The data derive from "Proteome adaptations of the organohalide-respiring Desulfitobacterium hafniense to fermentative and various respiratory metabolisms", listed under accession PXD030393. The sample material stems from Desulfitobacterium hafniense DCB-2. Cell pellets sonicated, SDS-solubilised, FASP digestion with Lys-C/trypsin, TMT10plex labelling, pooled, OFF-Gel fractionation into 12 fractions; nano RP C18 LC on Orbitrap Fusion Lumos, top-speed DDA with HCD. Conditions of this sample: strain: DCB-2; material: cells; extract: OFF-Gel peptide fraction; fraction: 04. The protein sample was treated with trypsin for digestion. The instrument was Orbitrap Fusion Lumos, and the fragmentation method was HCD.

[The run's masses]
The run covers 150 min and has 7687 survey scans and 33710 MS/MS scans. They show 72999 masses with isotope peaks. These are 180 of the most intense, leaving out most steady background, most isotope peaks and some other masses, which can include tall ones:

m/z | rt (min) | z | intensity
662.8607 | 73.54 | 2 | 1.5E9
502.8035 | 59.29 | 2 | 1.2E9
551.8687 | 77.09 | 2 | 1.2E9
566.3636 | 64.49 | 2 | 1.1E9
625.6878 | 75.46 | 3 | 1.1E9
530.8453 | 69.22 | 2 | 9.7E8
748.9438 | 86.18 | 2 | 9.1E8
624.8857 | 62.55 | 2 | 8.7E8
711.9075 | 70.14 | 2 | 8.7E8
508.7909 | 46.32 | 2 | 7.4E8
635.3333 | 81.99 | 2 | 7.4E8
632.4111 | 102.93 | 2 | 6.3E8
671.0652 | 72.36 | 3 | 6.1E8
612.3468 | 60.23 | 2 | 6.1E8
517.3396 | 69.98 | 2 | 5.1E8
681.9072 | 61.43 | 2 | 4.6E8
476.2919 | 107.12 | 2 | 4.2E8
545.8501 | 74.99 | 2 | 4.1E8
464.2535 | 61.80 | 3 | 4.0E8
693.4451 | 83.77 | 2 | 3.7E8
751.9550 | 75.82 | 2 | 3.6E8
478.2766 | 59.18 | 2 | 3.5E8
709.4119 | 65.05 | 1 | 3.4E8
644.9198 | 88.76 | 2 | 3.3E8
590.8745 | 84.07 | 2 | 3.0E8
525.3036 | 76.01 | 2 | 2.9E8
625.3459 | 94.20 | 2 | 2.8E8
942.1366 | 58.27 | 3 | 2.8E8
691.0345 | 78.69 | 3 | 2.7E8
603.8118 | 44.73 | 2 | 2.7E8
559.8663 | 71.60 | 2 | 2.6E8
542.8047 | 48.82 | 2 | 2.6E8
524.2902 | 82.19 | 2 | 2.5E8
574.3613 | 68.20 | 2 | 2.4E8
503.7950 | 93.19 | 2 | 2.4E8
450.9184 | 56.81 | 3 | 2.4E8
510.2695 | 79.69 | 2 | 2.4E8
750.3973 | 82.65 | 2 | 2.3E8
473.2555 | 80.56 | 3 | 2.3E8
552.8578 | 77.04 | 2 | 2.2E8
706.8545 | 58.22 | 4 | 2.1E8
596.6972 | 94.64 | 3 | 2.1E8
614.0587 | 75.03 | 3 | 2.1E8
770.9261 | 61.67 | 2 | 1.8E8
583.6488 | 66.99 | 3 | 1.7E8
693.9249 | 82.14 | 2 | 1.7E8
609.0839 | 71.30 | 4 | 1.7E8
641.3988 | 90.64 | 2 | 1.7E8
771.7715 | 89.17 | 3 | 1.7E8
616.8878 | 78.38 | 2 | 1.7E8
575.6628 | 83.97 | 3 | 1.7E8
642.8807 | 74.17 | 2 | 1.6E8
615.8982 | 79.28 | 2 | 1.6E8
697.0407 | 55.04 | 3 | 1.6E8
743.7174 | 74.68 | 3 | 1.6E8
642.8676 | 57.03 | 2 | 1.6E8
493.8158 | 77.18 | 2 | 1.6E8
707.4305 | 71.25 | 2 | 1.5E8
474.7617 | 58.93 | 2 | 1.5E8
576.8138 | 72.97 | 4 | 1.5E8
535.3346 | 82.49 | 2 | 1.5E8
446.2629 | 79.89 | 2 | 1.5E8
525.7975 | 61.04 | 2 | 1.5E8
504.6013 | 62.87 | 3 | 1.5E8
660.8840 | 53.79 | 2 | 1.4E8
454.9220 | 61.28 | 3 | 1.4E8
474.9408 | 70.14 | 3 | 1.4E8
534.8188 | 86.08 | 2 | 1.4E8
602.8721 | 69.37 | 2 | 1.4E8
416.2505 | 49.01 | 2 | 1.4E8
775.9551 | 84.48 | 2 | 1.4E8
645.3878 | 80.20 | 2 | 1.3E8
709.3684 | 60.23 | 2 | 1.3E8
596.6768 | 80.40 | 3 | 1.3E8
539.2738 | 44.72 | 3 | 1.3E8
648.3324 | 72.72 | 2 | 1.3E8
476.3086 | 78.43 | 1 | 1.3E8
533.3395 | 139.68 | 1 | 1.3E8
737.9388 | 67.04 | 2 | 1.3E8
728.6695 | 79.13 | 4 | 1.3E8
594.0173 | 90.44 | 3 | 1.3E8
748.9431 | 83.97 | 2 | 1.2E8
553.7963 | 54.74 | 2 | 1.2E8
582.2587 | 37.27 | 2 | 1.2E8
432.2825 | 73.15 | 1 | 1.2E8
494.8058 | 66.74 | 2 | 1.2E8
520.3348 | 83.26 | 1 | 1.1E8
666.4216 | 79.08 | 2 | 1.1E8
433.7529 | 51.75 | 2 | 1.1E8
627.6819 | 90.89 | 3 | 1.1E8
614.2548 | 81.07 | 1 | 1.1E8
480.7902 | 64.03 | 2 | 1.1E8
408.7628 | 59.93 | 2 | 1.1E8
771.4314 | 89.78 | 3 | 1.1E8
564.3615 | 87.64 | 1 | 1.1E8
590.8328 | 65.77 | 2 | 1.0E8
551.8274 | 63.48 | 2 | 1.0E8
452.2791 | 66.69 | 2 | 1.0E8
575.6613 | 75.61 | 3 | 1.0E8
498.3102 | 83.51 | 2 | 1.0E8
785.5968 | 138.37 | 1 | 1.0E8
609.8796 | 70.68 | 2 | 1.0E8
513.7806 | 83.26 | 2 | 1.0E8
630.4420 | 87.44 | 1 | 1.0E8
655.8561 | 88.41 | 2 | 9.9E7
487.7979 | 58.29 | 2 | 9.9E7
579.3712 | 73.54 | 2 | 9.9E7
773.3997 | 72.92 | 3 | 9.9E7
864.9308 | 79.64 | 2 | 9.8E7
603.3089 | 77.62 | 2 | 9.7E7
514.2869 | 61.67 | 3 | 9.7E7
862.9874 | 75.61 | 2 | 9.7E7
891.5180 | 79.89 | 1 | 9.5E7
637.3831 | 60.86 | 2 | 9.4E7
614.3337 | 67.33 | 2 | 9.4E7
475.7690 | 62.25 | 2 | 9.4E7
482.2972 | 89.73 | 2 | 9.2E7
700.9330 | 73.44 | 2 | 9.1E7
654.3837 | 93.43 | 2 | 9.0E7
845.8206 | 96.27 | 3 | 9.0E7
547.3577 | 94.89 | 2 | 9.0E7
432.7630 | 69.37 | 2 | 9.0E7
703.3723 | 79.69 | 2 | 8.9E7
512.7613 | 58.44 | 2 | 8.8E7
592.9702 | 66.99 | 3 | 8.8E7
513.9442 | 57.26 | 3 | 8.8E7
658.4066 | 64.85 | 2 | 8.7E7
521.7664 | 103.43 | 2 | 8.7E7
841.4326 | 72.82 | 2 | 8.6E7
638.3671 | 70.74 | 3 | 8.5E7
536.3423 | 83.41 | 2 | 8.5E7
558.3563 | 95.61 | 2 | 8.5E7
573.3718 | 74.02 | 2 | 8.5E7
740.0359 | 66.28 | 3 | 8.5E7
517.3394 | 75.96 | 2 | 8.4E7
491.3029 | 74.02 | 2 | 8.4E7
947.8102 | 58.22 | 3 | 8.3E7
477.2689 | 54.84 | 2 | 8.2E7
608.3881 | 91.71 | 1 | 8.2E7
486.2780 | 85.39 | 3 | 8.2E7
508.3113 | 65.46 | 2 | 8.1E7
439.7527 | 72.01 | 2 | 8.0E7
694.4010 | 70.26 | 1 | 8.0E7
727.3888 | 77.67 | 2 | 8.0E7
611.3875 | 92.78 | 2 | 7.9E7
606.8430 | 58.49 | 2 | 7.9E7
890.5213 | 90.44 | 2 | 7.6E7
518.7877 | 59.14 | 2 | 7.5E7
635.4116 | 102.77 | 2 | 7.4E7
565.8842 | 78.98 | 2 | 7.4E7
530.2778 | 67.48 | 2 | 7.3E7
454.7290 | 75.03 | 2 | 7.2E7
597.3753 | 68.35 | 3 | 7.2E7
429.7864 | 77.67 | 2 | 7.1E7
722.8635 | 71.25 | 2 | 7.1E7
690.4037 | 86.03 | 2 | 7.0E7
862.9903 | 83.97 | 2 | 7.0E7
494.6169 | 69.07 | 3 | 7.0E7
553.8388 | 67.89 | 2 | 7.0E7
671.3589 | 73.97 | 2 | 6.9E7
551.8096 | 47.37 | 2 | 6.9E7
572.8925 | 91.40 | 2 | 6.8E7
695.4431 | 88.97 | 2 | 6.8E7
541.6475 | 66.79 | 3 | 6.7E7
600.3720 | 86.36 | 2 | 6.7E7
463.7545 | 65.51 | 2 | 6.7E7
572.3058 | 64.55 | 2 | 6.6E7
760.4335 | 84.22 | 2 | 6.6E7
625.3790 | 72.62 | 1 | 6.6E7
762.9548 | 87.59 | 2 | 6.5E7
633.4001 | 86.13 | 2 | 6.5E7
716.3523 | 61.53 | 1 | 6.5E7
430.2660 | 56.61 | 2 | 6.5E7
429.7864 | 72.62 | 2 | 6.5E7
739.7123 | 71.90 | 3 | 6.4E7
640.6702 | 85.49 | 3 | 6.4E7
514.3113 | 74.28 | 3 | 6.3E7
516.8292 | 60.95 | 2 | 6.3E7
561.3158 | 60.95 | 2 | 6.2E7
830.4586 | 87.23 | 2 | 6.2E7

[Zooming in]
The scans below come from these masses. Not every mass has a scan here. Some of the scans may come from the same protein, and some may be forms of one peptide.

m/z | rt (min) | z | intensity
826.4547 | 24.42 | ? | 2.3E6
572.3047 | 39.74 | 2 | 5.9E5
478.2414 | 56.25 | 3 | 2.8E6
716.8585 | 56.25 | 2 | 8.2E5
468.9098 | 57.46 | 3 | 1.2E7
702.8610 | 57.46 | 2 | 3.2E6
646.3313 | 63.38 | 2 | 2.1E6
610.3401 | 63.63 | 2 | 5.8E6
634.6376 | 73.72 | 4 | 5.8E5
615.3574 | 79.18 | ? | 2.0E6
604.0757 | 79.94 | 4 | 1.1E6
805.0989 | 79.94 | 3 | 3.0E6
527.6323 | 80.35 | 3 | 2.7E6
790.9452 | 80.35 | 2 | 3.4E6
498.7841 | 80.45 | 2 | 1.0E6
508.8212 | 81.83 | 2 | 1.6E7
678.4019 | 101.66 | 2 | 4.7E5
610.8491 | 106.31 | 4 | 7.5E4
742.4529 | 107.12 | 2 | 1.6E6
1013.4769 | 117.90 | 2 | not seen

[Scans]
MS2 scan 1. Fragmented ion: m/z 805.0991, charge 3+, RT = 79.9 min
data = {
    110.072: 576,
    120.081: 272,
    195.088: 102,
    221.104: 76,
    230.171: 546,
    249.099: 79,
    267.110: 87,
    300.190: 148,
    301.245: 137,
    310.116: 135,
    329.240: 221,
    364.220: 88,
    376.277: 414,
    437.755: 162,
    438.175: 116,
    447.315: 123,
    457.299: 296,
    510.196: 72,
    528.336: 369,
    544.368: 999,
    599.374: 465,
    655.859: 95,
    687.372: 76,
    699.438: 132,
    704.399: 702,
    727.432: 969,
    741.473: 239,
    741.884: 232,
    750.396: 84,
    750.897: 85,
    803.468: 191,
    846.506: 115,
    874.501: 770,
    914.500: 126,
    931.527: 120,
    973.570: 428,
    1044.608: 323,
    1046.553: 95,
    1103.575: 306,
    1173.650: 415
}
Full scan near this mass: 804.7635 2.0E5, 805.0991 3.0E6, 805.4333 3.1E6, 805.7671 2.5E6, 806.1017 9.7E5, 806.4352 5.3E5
Peak labels:
110.072 → Imm-H
120.081 → Imm-F
195.088 → internal HG
230.171 → tag ion
249.099 → internal EH-H2O
267.110 → internal EH
301.245 → a1
310.116 → internal HGD
329.240 → b1
376.277 → y1
438.175 → internal HGDQ
447.315 → y2
457.299 → b2
528.336 → b3
544.368 → y3
599.374 → b4
655.859 → b10++
687.372 → y4-NH3
699.438 → a5
704.399 → y4
727.432 → b5
741.884 → b12++
803.468 → y5
846.506 → a6
874.501 → b6
914.500 → y6-NH3
931.527 → y6
973.570 → b7
1044.608 → b8
1046.553 → y7
1103.575 → y8
1173.650 → b9
Call: (tmt)-VQAAQFVAEHGDQVC(cam)PAK(tmt), probability 99%
Source protein: Alkyl hydroperoxide reductase C (Dhaf_0476, B8FTZ4)

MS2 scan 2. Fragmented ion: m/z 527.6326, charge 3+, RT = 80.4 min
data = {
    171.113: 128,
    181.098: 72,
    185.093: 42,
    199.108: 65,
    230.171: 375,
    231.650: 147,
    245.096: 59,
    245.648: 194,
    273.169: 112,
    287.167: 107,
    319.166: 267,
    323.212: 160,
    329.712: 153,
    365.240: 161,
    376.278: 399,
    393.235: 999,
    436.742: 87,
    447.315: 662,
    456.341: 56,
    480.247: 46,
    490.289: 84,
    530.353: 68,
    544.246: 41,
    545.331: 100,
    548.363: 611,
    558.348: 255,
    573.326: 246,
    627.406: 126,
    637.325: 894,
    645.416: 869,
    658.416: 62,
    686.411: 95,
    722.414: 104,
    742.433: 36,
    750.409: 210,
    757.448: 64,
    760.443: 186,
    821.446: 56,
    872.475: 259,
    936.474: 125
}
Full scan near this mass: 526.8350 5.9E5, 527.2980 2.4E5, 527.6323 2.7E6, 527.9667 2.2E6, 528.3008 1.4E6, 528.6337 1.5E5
Peak labels:
171.113 → internal PT-CO
181.098 → internal PT-H2O
199.108 → internal PT
230.171 → tag ion
245.096 → internal PM(ox)
323.212 → y4++
365.240 → a1
376.278 → y1
393.235 → b1
447.315 → y2
490.289 → b2
530.353 → y3-H2O
544.246 → internal PM(ox)LAD
548.363 → y3
573.326 → b3-CH4SO
627.406 → y4-H2O
637.325 → b3
645.416 → y4
686.411 → b4-CH4SO
722.414 → a4
742.433 → y5-H2O
750.409 → b4
757.448 → b5-CH4SO
760.443 → y5
821.446 → b5
872.475 → b6-CH4SO
936.474 → b6
Call: (tmt)-YPM(ox)LADPTAK(tmt), probability 99%
Source protein: Alkyl hydroperoxide reductase C (Dhaf_0476, B8FTZ4)

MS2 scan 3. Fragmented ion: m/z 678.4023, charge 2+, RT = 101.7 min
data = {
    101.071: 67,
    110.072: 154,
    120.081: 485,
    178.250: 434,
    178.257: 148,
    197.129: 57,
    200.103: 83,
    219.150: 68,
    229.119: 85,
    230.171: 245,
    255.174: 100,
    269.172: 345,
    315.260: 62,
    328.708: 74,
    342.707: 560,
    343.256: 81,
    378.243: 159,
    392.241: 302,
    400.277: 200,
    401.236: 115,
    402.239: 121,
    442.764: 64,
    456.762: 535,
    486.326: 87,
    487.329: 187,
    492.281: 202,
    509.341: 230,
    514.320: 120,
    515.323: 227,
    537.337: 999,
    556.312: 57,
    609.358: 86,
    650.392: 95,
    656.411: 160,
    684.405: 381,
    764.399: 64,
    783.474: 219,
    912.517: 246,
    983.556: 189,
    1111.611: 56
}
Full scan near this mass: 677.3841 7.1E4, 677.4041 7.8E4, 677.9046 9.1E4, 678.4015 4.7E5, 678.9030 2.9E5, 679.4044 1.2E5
Peak labels:
101.071 → Imm-Q
110.072 → Imm-H
120.081 → Imm-F
200.103 → internal AQ
229.119 → internal VE
230.171 → tag ion
315.260 → a1
343.256 → b1
392.241 → b5++
400.277 → b2
456.762 → b6++
492.281 → b7++
509.341 → a3
537.337 → b3
556.312 → b8++
656.411 → a4
684.405 → b4
783.474 → b5
912.517 → b6
983.556 → b7
1111.611 → b8
Call: (tmt)-IGHFVEAQIL, probability 99%
Source protein: Pyridoxal 5'-phosphate synthase subunit PdxS (pdxS, B8FZR3)

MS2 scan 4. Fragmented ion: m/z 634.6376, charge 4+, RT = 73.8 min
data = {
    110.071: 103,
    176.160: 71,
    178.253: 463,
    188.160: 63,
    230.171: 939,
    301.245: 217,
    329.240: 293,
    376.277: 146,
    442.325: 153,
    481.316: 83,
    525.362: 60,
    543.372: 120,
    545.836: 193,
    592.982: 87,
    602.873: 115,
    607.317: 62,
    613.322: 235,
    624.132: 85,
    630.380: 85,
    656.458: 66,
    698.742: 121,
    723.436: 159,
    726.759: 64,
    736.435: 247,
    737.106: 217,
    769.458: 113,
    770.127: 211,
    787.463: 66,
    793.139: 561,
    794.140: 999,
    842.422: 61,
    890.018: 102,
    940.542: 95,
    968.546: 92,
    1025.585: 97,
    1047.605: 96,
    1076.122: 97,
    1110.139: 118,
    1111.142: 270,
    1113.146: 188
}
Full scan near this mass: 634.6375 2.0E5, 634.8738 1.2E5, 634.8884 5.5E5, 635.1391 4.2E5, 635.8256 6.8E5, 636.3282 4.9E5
Peak labels:
230.171 → tag ion
301.245 → a1
329.240 → b1
376.277 → y1
442.325 → b2
481.316 → y4++
525.362 → b3-H2O
543.372 → b3
545.836 → y5++
630.380 → precursor-NH3++++
656.458 → b4
698.742 → y12+++
723.436 → b9++
736.435 → y13+++
890.018 → y9++
940.542 → y10++
1047.605 → y12++
Call: (tmt)-VITLTSEK(tmt)DENNK(tmt)K(tmt), probability 99%
Source protein: 4Fe-4S ferredoxin iron-sulfur binding domain protein (Dhaf_3746, B8FRK2)

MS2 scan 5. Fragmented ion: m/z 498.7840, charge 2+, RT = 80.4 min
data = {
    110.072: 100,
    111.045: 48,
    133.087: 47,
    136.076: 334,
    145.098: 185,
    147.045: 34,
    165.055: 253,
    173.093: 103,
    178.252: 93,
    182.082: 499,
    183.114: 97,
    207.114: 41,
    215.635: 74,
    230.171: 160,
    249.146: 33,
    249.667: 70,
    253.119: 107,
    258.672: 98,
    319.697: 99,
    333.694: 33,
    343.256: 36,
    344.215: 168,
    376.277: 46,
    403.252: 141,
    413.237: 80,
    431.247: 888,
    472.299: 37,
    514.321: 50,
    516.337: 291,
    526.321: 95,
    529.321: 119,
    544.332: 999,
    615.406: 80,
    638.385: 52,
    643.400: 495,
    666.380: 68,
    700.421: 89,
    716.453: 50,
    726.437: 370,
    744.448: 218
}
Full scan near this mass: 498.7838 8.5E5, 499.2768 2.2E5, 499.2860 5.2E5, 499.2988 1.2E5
Peak labels:
136.076 → Imm-Y
145.098 → internal TA-CO
173.093 → internal TA
182.082 → y1
230.171 → tag ion
253.119 → y2
344.215 → b1
403.252 → a2
413.237 → b2-H2O
431.247 → b2
516.337 → a3
526.321 → b3-H2O
544.332 → b3
615.406 → a4
643.400 → b4
716.453 → a5
726.437 → b5-H2O
744.448 → b5
Call: (tmt)-NSIVTAY, probability 99%
Source protein: Probable septum site-determining protein MinC (minC, B8FUT2)

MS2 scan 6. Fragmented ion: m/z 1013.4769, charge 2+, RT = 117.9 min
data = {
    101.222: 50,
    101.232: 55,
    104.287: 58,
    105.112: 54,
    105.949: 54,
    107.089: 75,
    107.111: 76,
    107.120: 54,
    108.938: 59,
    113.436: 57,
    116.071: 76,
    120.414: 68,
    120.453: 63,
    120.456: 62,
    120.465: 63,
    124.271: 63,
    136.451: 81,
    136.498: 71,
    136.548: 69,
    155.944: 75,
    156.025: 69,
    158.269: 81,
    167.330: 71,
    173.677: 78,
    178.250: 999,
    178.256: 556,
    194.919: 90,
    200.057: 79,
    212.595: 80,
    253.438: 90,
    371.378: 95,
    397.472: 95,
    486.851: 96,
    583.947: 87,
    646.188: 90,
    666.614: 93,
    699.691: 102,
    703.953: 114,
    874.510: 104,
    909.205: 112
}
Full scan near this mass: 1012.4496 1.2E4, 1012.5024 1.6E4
Peak labels: no assignments
Call: unidentified

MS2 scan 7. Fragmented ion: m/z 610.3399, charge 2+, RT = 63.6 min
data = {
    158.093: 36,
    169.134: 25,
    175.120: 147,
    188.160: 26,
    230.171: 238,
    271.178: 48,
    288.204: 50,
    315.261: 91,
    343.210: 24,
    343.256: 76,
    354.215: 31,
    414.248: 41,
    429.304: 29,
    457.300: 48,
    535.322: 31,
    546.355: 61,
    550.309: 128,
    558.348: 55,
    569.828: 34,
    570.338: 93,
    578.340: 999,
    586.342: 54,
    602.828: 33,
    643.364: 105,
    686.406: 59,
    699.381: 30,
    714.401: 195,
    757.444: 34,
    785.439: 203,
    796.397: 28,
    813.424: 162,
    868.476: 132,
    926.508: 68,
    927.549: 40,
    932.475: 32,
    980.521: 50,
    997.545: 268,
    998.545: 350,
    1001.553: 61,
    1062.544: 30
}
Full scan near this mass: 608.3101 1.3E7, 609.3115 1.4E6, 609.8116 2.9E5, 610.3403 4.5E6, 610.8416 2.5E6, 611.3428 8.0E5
Peak labels:
158.093 → y1-NH3
175.120 → y1
230.171 → tag ion
271.178 → y2-NH3
288.204 → y2
315.261 → a1
343.256 → b1
429.304 → a2
457.300 → b2
558.348 → a3
570.338 → y6-CH4SO
578.340 → precursor-CH4SO++
586.342 → b3
643.364 → b4
686.406 → a5
699.381 → y7-CH4SO
714.401 → b5
757.444 → a6
785.439 → b6
813.424 → y8-CH4SO
868.476 → b7-CH4SO
932.475 → b7
Call: (tmt)-INEGAAM(ox)IR, probability 99%
Source protein: Pyridoxal 5'-phosphate synthase subunit PdxS (pdxS, B8FZR3)

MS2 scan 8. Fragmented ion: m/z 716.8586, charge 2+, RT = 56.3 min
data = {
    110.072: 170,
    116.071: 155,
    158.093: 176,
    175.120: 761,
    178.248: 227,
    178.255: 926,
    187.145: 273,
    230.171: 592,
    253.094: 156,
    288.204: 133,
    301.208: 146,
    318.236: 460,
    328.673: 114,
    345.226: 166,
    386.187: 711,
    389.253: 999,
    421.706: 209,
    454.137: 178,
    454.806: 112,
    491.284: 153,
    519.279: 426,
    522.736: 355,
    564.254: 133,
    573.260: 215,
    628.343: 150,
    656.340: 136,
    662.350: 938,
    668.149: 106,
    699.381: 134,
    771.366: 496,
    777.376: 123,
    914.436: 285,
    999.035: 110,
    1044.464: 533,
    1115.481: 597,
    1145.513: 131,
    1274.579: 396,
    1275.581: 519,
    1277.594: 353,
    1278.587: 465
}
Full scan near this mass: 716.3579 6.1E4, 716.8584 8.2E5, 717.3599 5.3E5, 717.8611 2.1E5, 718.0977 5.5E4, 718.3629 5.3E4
Peak labels:
110.072 → Imm-H
158.093 → y1-NH3
175.120 → y1
230.171 → tag ion
253.094 → internal HD
288.204 → y2
301.208 → b1
389.253 → y3
421.706 → b5++
491.284 → a2
519.279 → b2
522.736 → b7++
564.254 → b8-H2O++
573.260 → b8++
628.343 → a3
656.340 → b3
662.350 → y6
771.366 → b4
777.376 → y7
914.436 → y8
1044.464 → b7
1115.481 → y9-NH3
1145.513 → b8
Call: (tmt)-AW(diox)HDASDTIR, probability 90%
Source protein: Alkyl hydroperoxide reductase C (Dhaf_0476, B8FTZ4)

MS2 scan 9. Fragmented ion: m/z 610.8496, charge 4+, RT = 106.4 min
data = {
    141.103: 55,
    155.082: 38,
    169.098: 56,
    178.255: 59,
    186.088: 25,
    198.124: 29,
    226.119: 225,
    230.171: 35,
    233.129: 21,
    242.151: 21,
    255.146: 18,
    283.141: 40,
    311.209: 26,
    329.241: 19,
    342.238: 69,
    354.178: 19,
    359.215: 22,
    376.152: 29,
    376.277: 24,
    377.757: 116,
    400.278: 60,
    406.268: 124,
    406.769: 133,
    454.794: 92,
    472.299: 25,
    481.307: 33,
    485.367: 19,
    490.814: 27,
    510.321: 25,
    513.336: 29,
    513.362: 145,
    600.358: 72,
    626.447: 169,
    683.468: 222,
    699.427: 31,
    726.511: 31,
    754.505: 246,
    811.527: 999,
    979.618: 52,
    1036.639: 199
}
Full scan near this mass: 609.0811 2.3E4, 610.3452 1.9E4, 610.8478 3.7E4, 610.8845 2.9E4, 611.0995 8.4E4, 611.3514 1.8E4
Peak labels:
230.171 → tag ion
359.215 → b1
376.277 → y1
472.299 → b2
513.336 → y2
600.358 → b3
699.427 → b4
Call: (tmt)-ELQVPYDLVLYVHEHK(tmt), probability 90%
Source protein: Pyridoxal 5'-phosphate synthase subunit PdxS (pdxS, B8FZR3)

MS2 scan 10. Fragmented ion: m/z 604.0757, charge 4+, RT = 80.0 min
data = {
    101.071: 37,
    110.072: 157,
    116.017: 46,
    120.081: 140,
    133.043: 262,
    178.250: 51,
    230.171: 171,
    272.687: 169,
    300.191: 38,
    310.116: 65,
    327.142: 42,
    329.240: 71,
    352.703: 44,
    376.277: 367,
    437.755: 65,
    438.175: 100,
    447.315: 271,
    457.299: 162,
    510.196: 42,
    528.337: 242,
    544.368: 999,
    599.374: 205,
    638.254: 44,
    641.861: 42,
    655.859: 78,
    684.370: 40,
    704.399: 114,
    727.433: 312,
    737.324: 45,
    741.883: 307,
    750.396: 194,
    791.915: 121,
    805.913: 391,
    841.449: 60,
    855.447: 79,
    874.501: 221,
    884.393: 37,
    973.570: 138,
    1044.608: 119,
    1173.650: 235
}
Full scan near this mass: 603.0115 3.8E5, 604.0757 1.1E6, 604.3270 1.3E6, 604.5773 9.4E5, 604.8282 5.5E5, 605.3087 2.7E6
The same neutral mass as scan 1, at another charge and at about the same time. Recurring here: that scan's b8, b9, b10++, b12++, y1, y2, y3 and y4.
Peak labels:
101.071 → Imm-Q
110.072 → Imm-H
120.081 → Imm-F
133.043 → Imm-C(cam)
230.171 → tag ion
272.687 → y3++
310.116 → internal HGD
329.240 → b1
352.703 → y4++
376.277 → y1
438.175 → internal HGDQ
447.315 → y2
457.299 → b2
528.337 → b3
544.368 → y3
599.374 → b4
655.859 → b10++
684.370 → b11++
704.399 → y4
727.433 → b5
741.883 → b12++
805.913 → b13++
855.447 → b14++
874.501 → b6
973.570 → b7
1044.608 → b8
1173.650 → b9
Call: (tmt)-VQAAQFVAEHGDQVC(cam)PAK(tmt), probability 99%
Source protein: Alkyl hydroperoxide reductase C (Dhaf_0476, B8FTZ4)

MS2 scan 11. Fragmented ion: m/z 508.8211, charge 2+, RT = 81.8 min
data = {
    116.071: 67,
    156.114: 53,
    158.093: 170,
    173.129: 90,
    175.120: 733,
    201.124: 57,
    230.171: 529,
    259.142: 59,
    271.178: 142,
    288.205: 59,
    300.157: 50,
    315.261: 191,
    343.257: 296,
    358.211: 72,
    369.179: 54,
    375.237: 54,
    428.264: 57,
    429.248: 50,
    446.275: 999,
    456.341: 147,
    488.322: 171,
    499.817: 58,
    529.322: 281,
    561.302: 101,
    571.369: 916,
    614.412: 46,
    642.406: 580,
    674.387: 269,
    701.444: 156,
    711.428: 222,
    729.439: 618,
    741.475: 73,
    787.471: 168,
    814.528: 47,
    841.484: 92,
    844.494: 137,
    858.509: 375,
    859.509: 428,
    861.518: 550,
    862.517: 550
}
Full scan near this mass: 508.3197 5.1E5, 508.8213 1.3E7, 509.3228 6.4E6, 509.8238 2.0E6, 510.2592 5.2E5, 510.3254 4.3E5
Peak labels:
158.093 → y1-NH3
175.120 → y1
230.171 → tag ion
259.142 → y2-NH3
300.157 → internal ADL
315.261 → a1
343.257 → b1
358.211 → y3-NH3
375.237 → y3
488.322 → y4
499.817 → precursor-H2O++
529.322 → b3
614.412 → a4
642.406 → b4
674.387 → y6
741.475 → b5
Call: (tmt)-IADLVTR, probability 99%
Source protein: Probable septum site-determining protein MinC (minC, B8FUT2)

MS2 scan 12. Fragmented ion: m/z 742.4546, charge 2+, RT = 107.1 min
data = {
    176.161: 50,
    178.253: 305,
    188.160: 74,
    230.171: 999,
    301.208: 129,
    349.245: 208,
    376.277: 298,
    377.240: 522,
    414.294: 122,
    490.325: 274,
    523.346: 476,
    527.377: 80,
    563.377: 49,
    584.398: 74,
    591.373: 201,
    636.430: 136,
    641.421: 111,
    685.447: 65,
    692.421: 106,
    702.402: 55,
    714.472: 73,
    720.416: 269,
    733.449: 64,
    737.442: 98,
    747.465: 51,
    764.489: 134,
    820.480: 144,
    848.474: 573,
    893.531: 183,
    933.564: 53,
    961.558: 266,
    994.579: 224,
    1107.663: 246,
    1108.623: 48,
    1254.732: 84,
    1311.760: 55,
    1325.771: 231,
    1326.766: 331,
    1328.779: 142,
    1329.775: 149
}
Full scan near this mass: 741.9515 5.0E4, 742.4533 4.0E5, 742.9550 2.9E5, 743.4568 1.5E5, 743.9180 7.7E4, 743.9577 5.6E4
Peak labels:
230.171 → tag ion
349.245 → a1
376.277 → y1
377.240 → b1
490.325 → b2
523.346 → y2
563.377 → a3
591.373 → b3
636.430 → y3
692.421 → a4
702.402 → b4-H2O
720.416 → b4
733.449 → precursor-H2O++
747.465 → y4-NH3
764.489 → y4
820.480 → a5
848.474 → b5
893.531 → y5
933.564 → a6
961.558 → b6
994.579 → y6
1107.663 → y7
1108.623 → b7
Call: (tmt)-FLTEQIFK(tmt), probability 99%
Source protein: Asparagine--tRNA ligase (asnS, Q24MK1)

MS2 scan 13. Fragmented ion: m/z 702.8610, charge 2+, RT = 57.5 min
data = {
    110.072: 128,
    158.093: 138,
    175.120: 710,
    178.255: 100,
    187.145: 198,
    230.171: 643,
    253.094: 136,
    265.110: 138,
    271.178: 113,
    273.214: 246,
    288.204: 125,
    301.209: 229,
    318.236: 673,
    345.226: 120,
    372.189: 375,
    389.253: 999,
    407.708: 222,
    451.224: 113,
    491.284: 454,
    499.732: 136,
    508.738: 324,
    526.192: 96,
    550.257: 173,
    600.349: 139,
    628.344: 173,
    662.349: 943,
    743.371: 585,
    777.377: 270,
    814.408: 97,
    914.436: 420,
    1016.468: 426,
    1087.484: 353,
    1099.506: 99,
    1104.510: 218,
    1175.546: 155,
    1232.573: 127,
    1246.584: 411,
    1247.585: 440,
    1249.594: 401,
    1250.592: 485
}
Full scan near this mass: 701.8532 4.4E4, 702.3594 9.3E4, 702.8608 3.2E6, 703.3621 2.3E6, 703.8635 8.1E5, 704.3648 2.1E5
Relative to scan 8, this peptide measures about 28.00 Da lighter. The peaks in common include that scan's b1, y1, y2, y3, y6, y7 and y8. Shifted by that mass, divided by the ion's charge: that scan's b2 to 491.284, b3 to 628.344, b4 to 743.371, b5++ to 407.708, b7 to 1016.468.
Peak labels:
110.072 → Imm-H
158.093 → y1-NH3
175.120 → y1
230.171 → tag ion
253.094 → internal HD
271.178 → y2-NH3
273.214 → a1
288.204 → y2
301.209 → b1
389.253 → y3
407.708 → b5++
451.224 → b6++
491.284 → b2
499.732 → b7-H2O++
508.738 → b7++
550.257 → b8-H2O++
600.349 → a3
628.344 → b3
662.349 → y6
743.371 → b4
777.377 → y7
814.408 → b5
914.436 → y8
1016.468 → b7
1087.484 → y9-NH3
1099.506 → b8-H2O
1104.510 → y9
Call: (tmt)-AW(kyn)HDASDTIR, probability 90%
Source protein: Alkyl hydroperoxide reductase C (Dhaf_0476, B8FTZ4)

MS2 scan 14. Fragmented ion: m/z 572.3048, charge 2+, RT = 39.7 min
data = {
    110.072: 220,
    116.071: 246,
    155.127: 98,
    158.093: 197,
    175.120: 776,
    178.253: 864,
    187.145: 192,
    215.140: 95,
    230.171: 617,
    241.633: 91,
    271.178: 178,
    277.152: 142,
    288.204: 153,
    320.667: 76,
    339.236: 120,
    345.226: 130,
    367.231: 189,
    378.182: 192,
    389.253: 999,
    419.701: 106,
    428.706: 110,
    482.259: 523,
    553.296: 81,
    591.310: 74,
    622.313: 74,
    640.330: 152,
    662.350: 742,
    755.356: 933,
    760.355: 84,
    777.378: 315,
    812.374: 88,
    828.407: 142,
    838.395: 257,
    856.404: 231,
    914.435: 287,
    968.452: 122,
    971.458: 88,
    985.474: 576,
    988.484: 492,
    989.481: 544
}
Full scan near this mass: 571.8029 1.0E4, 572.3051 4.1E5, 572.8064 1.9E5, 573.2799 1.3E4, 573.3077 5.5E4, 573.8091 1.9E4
Relative to scan 13, this peptide measures about 261.11 Da lighter. Recurring here: that scan's y1, y2, y3, y6 and y7. Moved by the same mass, divided by the ion's charge: that scan's b3 to 367.231 (b1 here), b4 to 482.259 (b2 here), b5 to 553.296 (b3 here), b6++ to 320.667 (b4++ here), b7 to 755.356 (b5 here).
Peak labels:
110.072 → Imm-H
158.093 → y1-NH3
175.120 → y1
187.145 → internal TI-CO
215.140 → internal TI
230.171 → tag ion
271.178 → y2-NH3
288.204 → y2
320.667 → b4++
339.236 → a1
367.231 → b1
378.182 → b5++
389.253 → y3
419.701 → b6-H2O++
428.706 → b6++
482.259 → b2
553.296 → b3
591.310 → y5
622.313 → b4-H2O
640.330 → b4
662.350 → y6
755.356 → b5
760.355 → y7-NH3
777.378 → y7
828.407 → a6
838.395 → b6-H2O
856.404 → b6
Call: (tmt)-HDASDTIR, probability 99%
Source protein: Alkyl hydroperoxide reductase C (Dhaf_0476, B8FTZ4)

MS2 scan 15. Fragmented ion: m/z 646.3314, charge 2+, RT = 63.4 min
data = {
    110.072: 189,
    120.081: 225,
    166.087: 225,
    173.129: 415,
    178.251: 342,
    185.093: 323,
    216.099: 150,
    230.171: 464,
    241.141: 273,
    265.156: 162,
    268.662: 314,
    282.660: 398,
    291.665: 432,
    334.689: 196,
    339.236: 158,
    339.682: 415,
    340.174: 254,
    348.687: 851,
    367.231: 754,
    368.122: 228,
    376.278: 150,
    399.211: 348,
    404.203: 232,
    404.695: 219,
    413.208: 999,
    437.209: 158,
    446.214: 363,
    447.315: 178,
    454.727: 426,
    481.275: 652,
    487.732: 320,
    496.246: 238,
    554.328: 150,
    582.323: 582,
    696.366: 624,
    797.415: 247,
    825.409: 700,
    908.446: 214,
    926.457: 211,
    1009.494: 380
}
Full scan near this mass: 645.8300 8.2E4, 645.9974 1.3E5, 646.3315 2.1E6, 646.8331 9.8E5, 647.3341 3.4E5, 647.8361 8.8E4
Peak labels:
110.072 → Imm-H
120.081 → Imm-F
166.087 → y1
216.099 → internal NT
230.171 → tag ion
265.156 → y2
339.236 → a1
339.682 → b4-H2O++
340.174 → b4-NH3++
348.687 → b4++
367.231 → b1
404.203 → b5-H2O++
404.695 → b5-NH3++
413.208 → b5++
454.727 → b6-H2O++
481.275 → b2
554.328 → a3
582.323 → b3
696.366 → b4
797.415 → a5
825.409 → b5
908.446 → b6-H2O
926.457 → b6
1009.494 → b7-H2O
Call: (tmt)-HNTNETTVF, probability 99%
Source protein: Transcriptional regulator, MarR family (Dhaf_2084, B8FRY3)

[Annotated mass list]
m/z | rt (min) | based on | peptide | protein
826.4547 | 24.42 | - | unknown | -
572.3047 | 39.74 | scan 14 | (tmt)-HDASDTIR | Alkyl hydroperoxide reductase C (B8FTZ4)
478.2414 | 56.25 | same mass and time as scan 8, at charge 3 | (tmt)-AW(diox)HDASDTIR | Alkyl hydroperoxide reductase C (B8FTZ4)
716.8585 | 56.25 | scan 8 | (tmt)-AW(diox)HDASDTIR | Alkyl hydroperoxide reductase C (B8FTZ4)
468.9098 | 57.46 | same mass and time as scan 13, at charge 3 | (tmt)-AW(kyn)HDASDTIR | Alkyl hydroperoxide reductase C (B8FTZ4)
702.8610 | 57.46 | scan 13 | (tmt)-AW(kyn)HDASDTIR | Alkyl hydroperoxide reductase C (B8FTZ4)
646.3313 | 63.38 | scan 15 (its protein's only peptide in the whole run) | (tmt)-HNTNETTVF | Transcriptional regulator, MarR family (B8FRY3) (rests on one peptide)
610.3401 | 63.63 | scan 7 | (tmt)-INEGAAM(ox)IR | pdxS
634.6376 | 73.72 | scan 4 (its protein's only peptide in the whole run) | (tmt)-VITLTSEK(tmt)DENNK(tmt)K(tmt) | 4Fe-4S ferredoxin iron-sulfur binding domain protein (B8FRK2) (rests on one peptide)
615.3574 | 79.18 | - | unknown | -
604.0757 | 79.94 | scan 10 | (tmt)-VQAAQFVAEHGDQVC(cam)PAK(tmt) | Alkyl hydroperoxide reductase C (B8FTZ4)
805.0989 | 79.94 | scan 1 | (tmt)-VQAAQFVAEHGDQVC(cam)PAK(tmt) | Alkyl hydroperoxide reductase C (B8FTZ4)
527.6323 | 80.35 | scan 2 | (tmt)-YPM(ox)LADPTAK(tmt) | Alkyl hydroperoxide reductase C (B8FTZ4)
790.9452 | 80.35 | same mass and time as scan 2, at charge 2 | (tmt)-YPM(ox)LADPTAK(tmt) | Alkyl hydroperoxide reductase C (B8FTZ4)
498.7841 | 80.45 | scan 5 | (tmt)-NSIVTAY | minC
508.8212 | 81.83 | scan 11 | (tmt)-IADLVTR | minC
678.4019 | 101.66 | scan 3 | (tmt)-IGHFVEAQIL | pdxS
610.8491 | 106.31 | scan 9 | (tmt)-ELQVPYDLVLYVHEHK(tmt) | pdxS
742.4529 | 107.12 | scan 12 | (tmt)-FLTEQIFK(tmt) | asnS
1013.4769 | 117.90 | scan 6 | unknown | -

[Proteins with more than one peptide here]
- Scans 1, 2, 8, 10, 13 and 14: 4 peptides of Alkyl hydroperoxide reductase C (Dhaf_0476, B8FTZ4). These scans cover residues 81-90, 94-103 and 152-169 of its 187 residues.
- Scans 3, 7 and 9: 3 peptides of Pyridoxal 5'-phosphate synthase subunit PdxS (pdxS, B8FZR3). These scans cover residues 83-92, 138-146 and 187-202 of its 291 residues.
- Scans 5 and 11: 2 peptides of Probable septum site-determining protein MinC (minC, B8FUT2). These scans cover residues 169-175 and 184-190 of its 228 residues.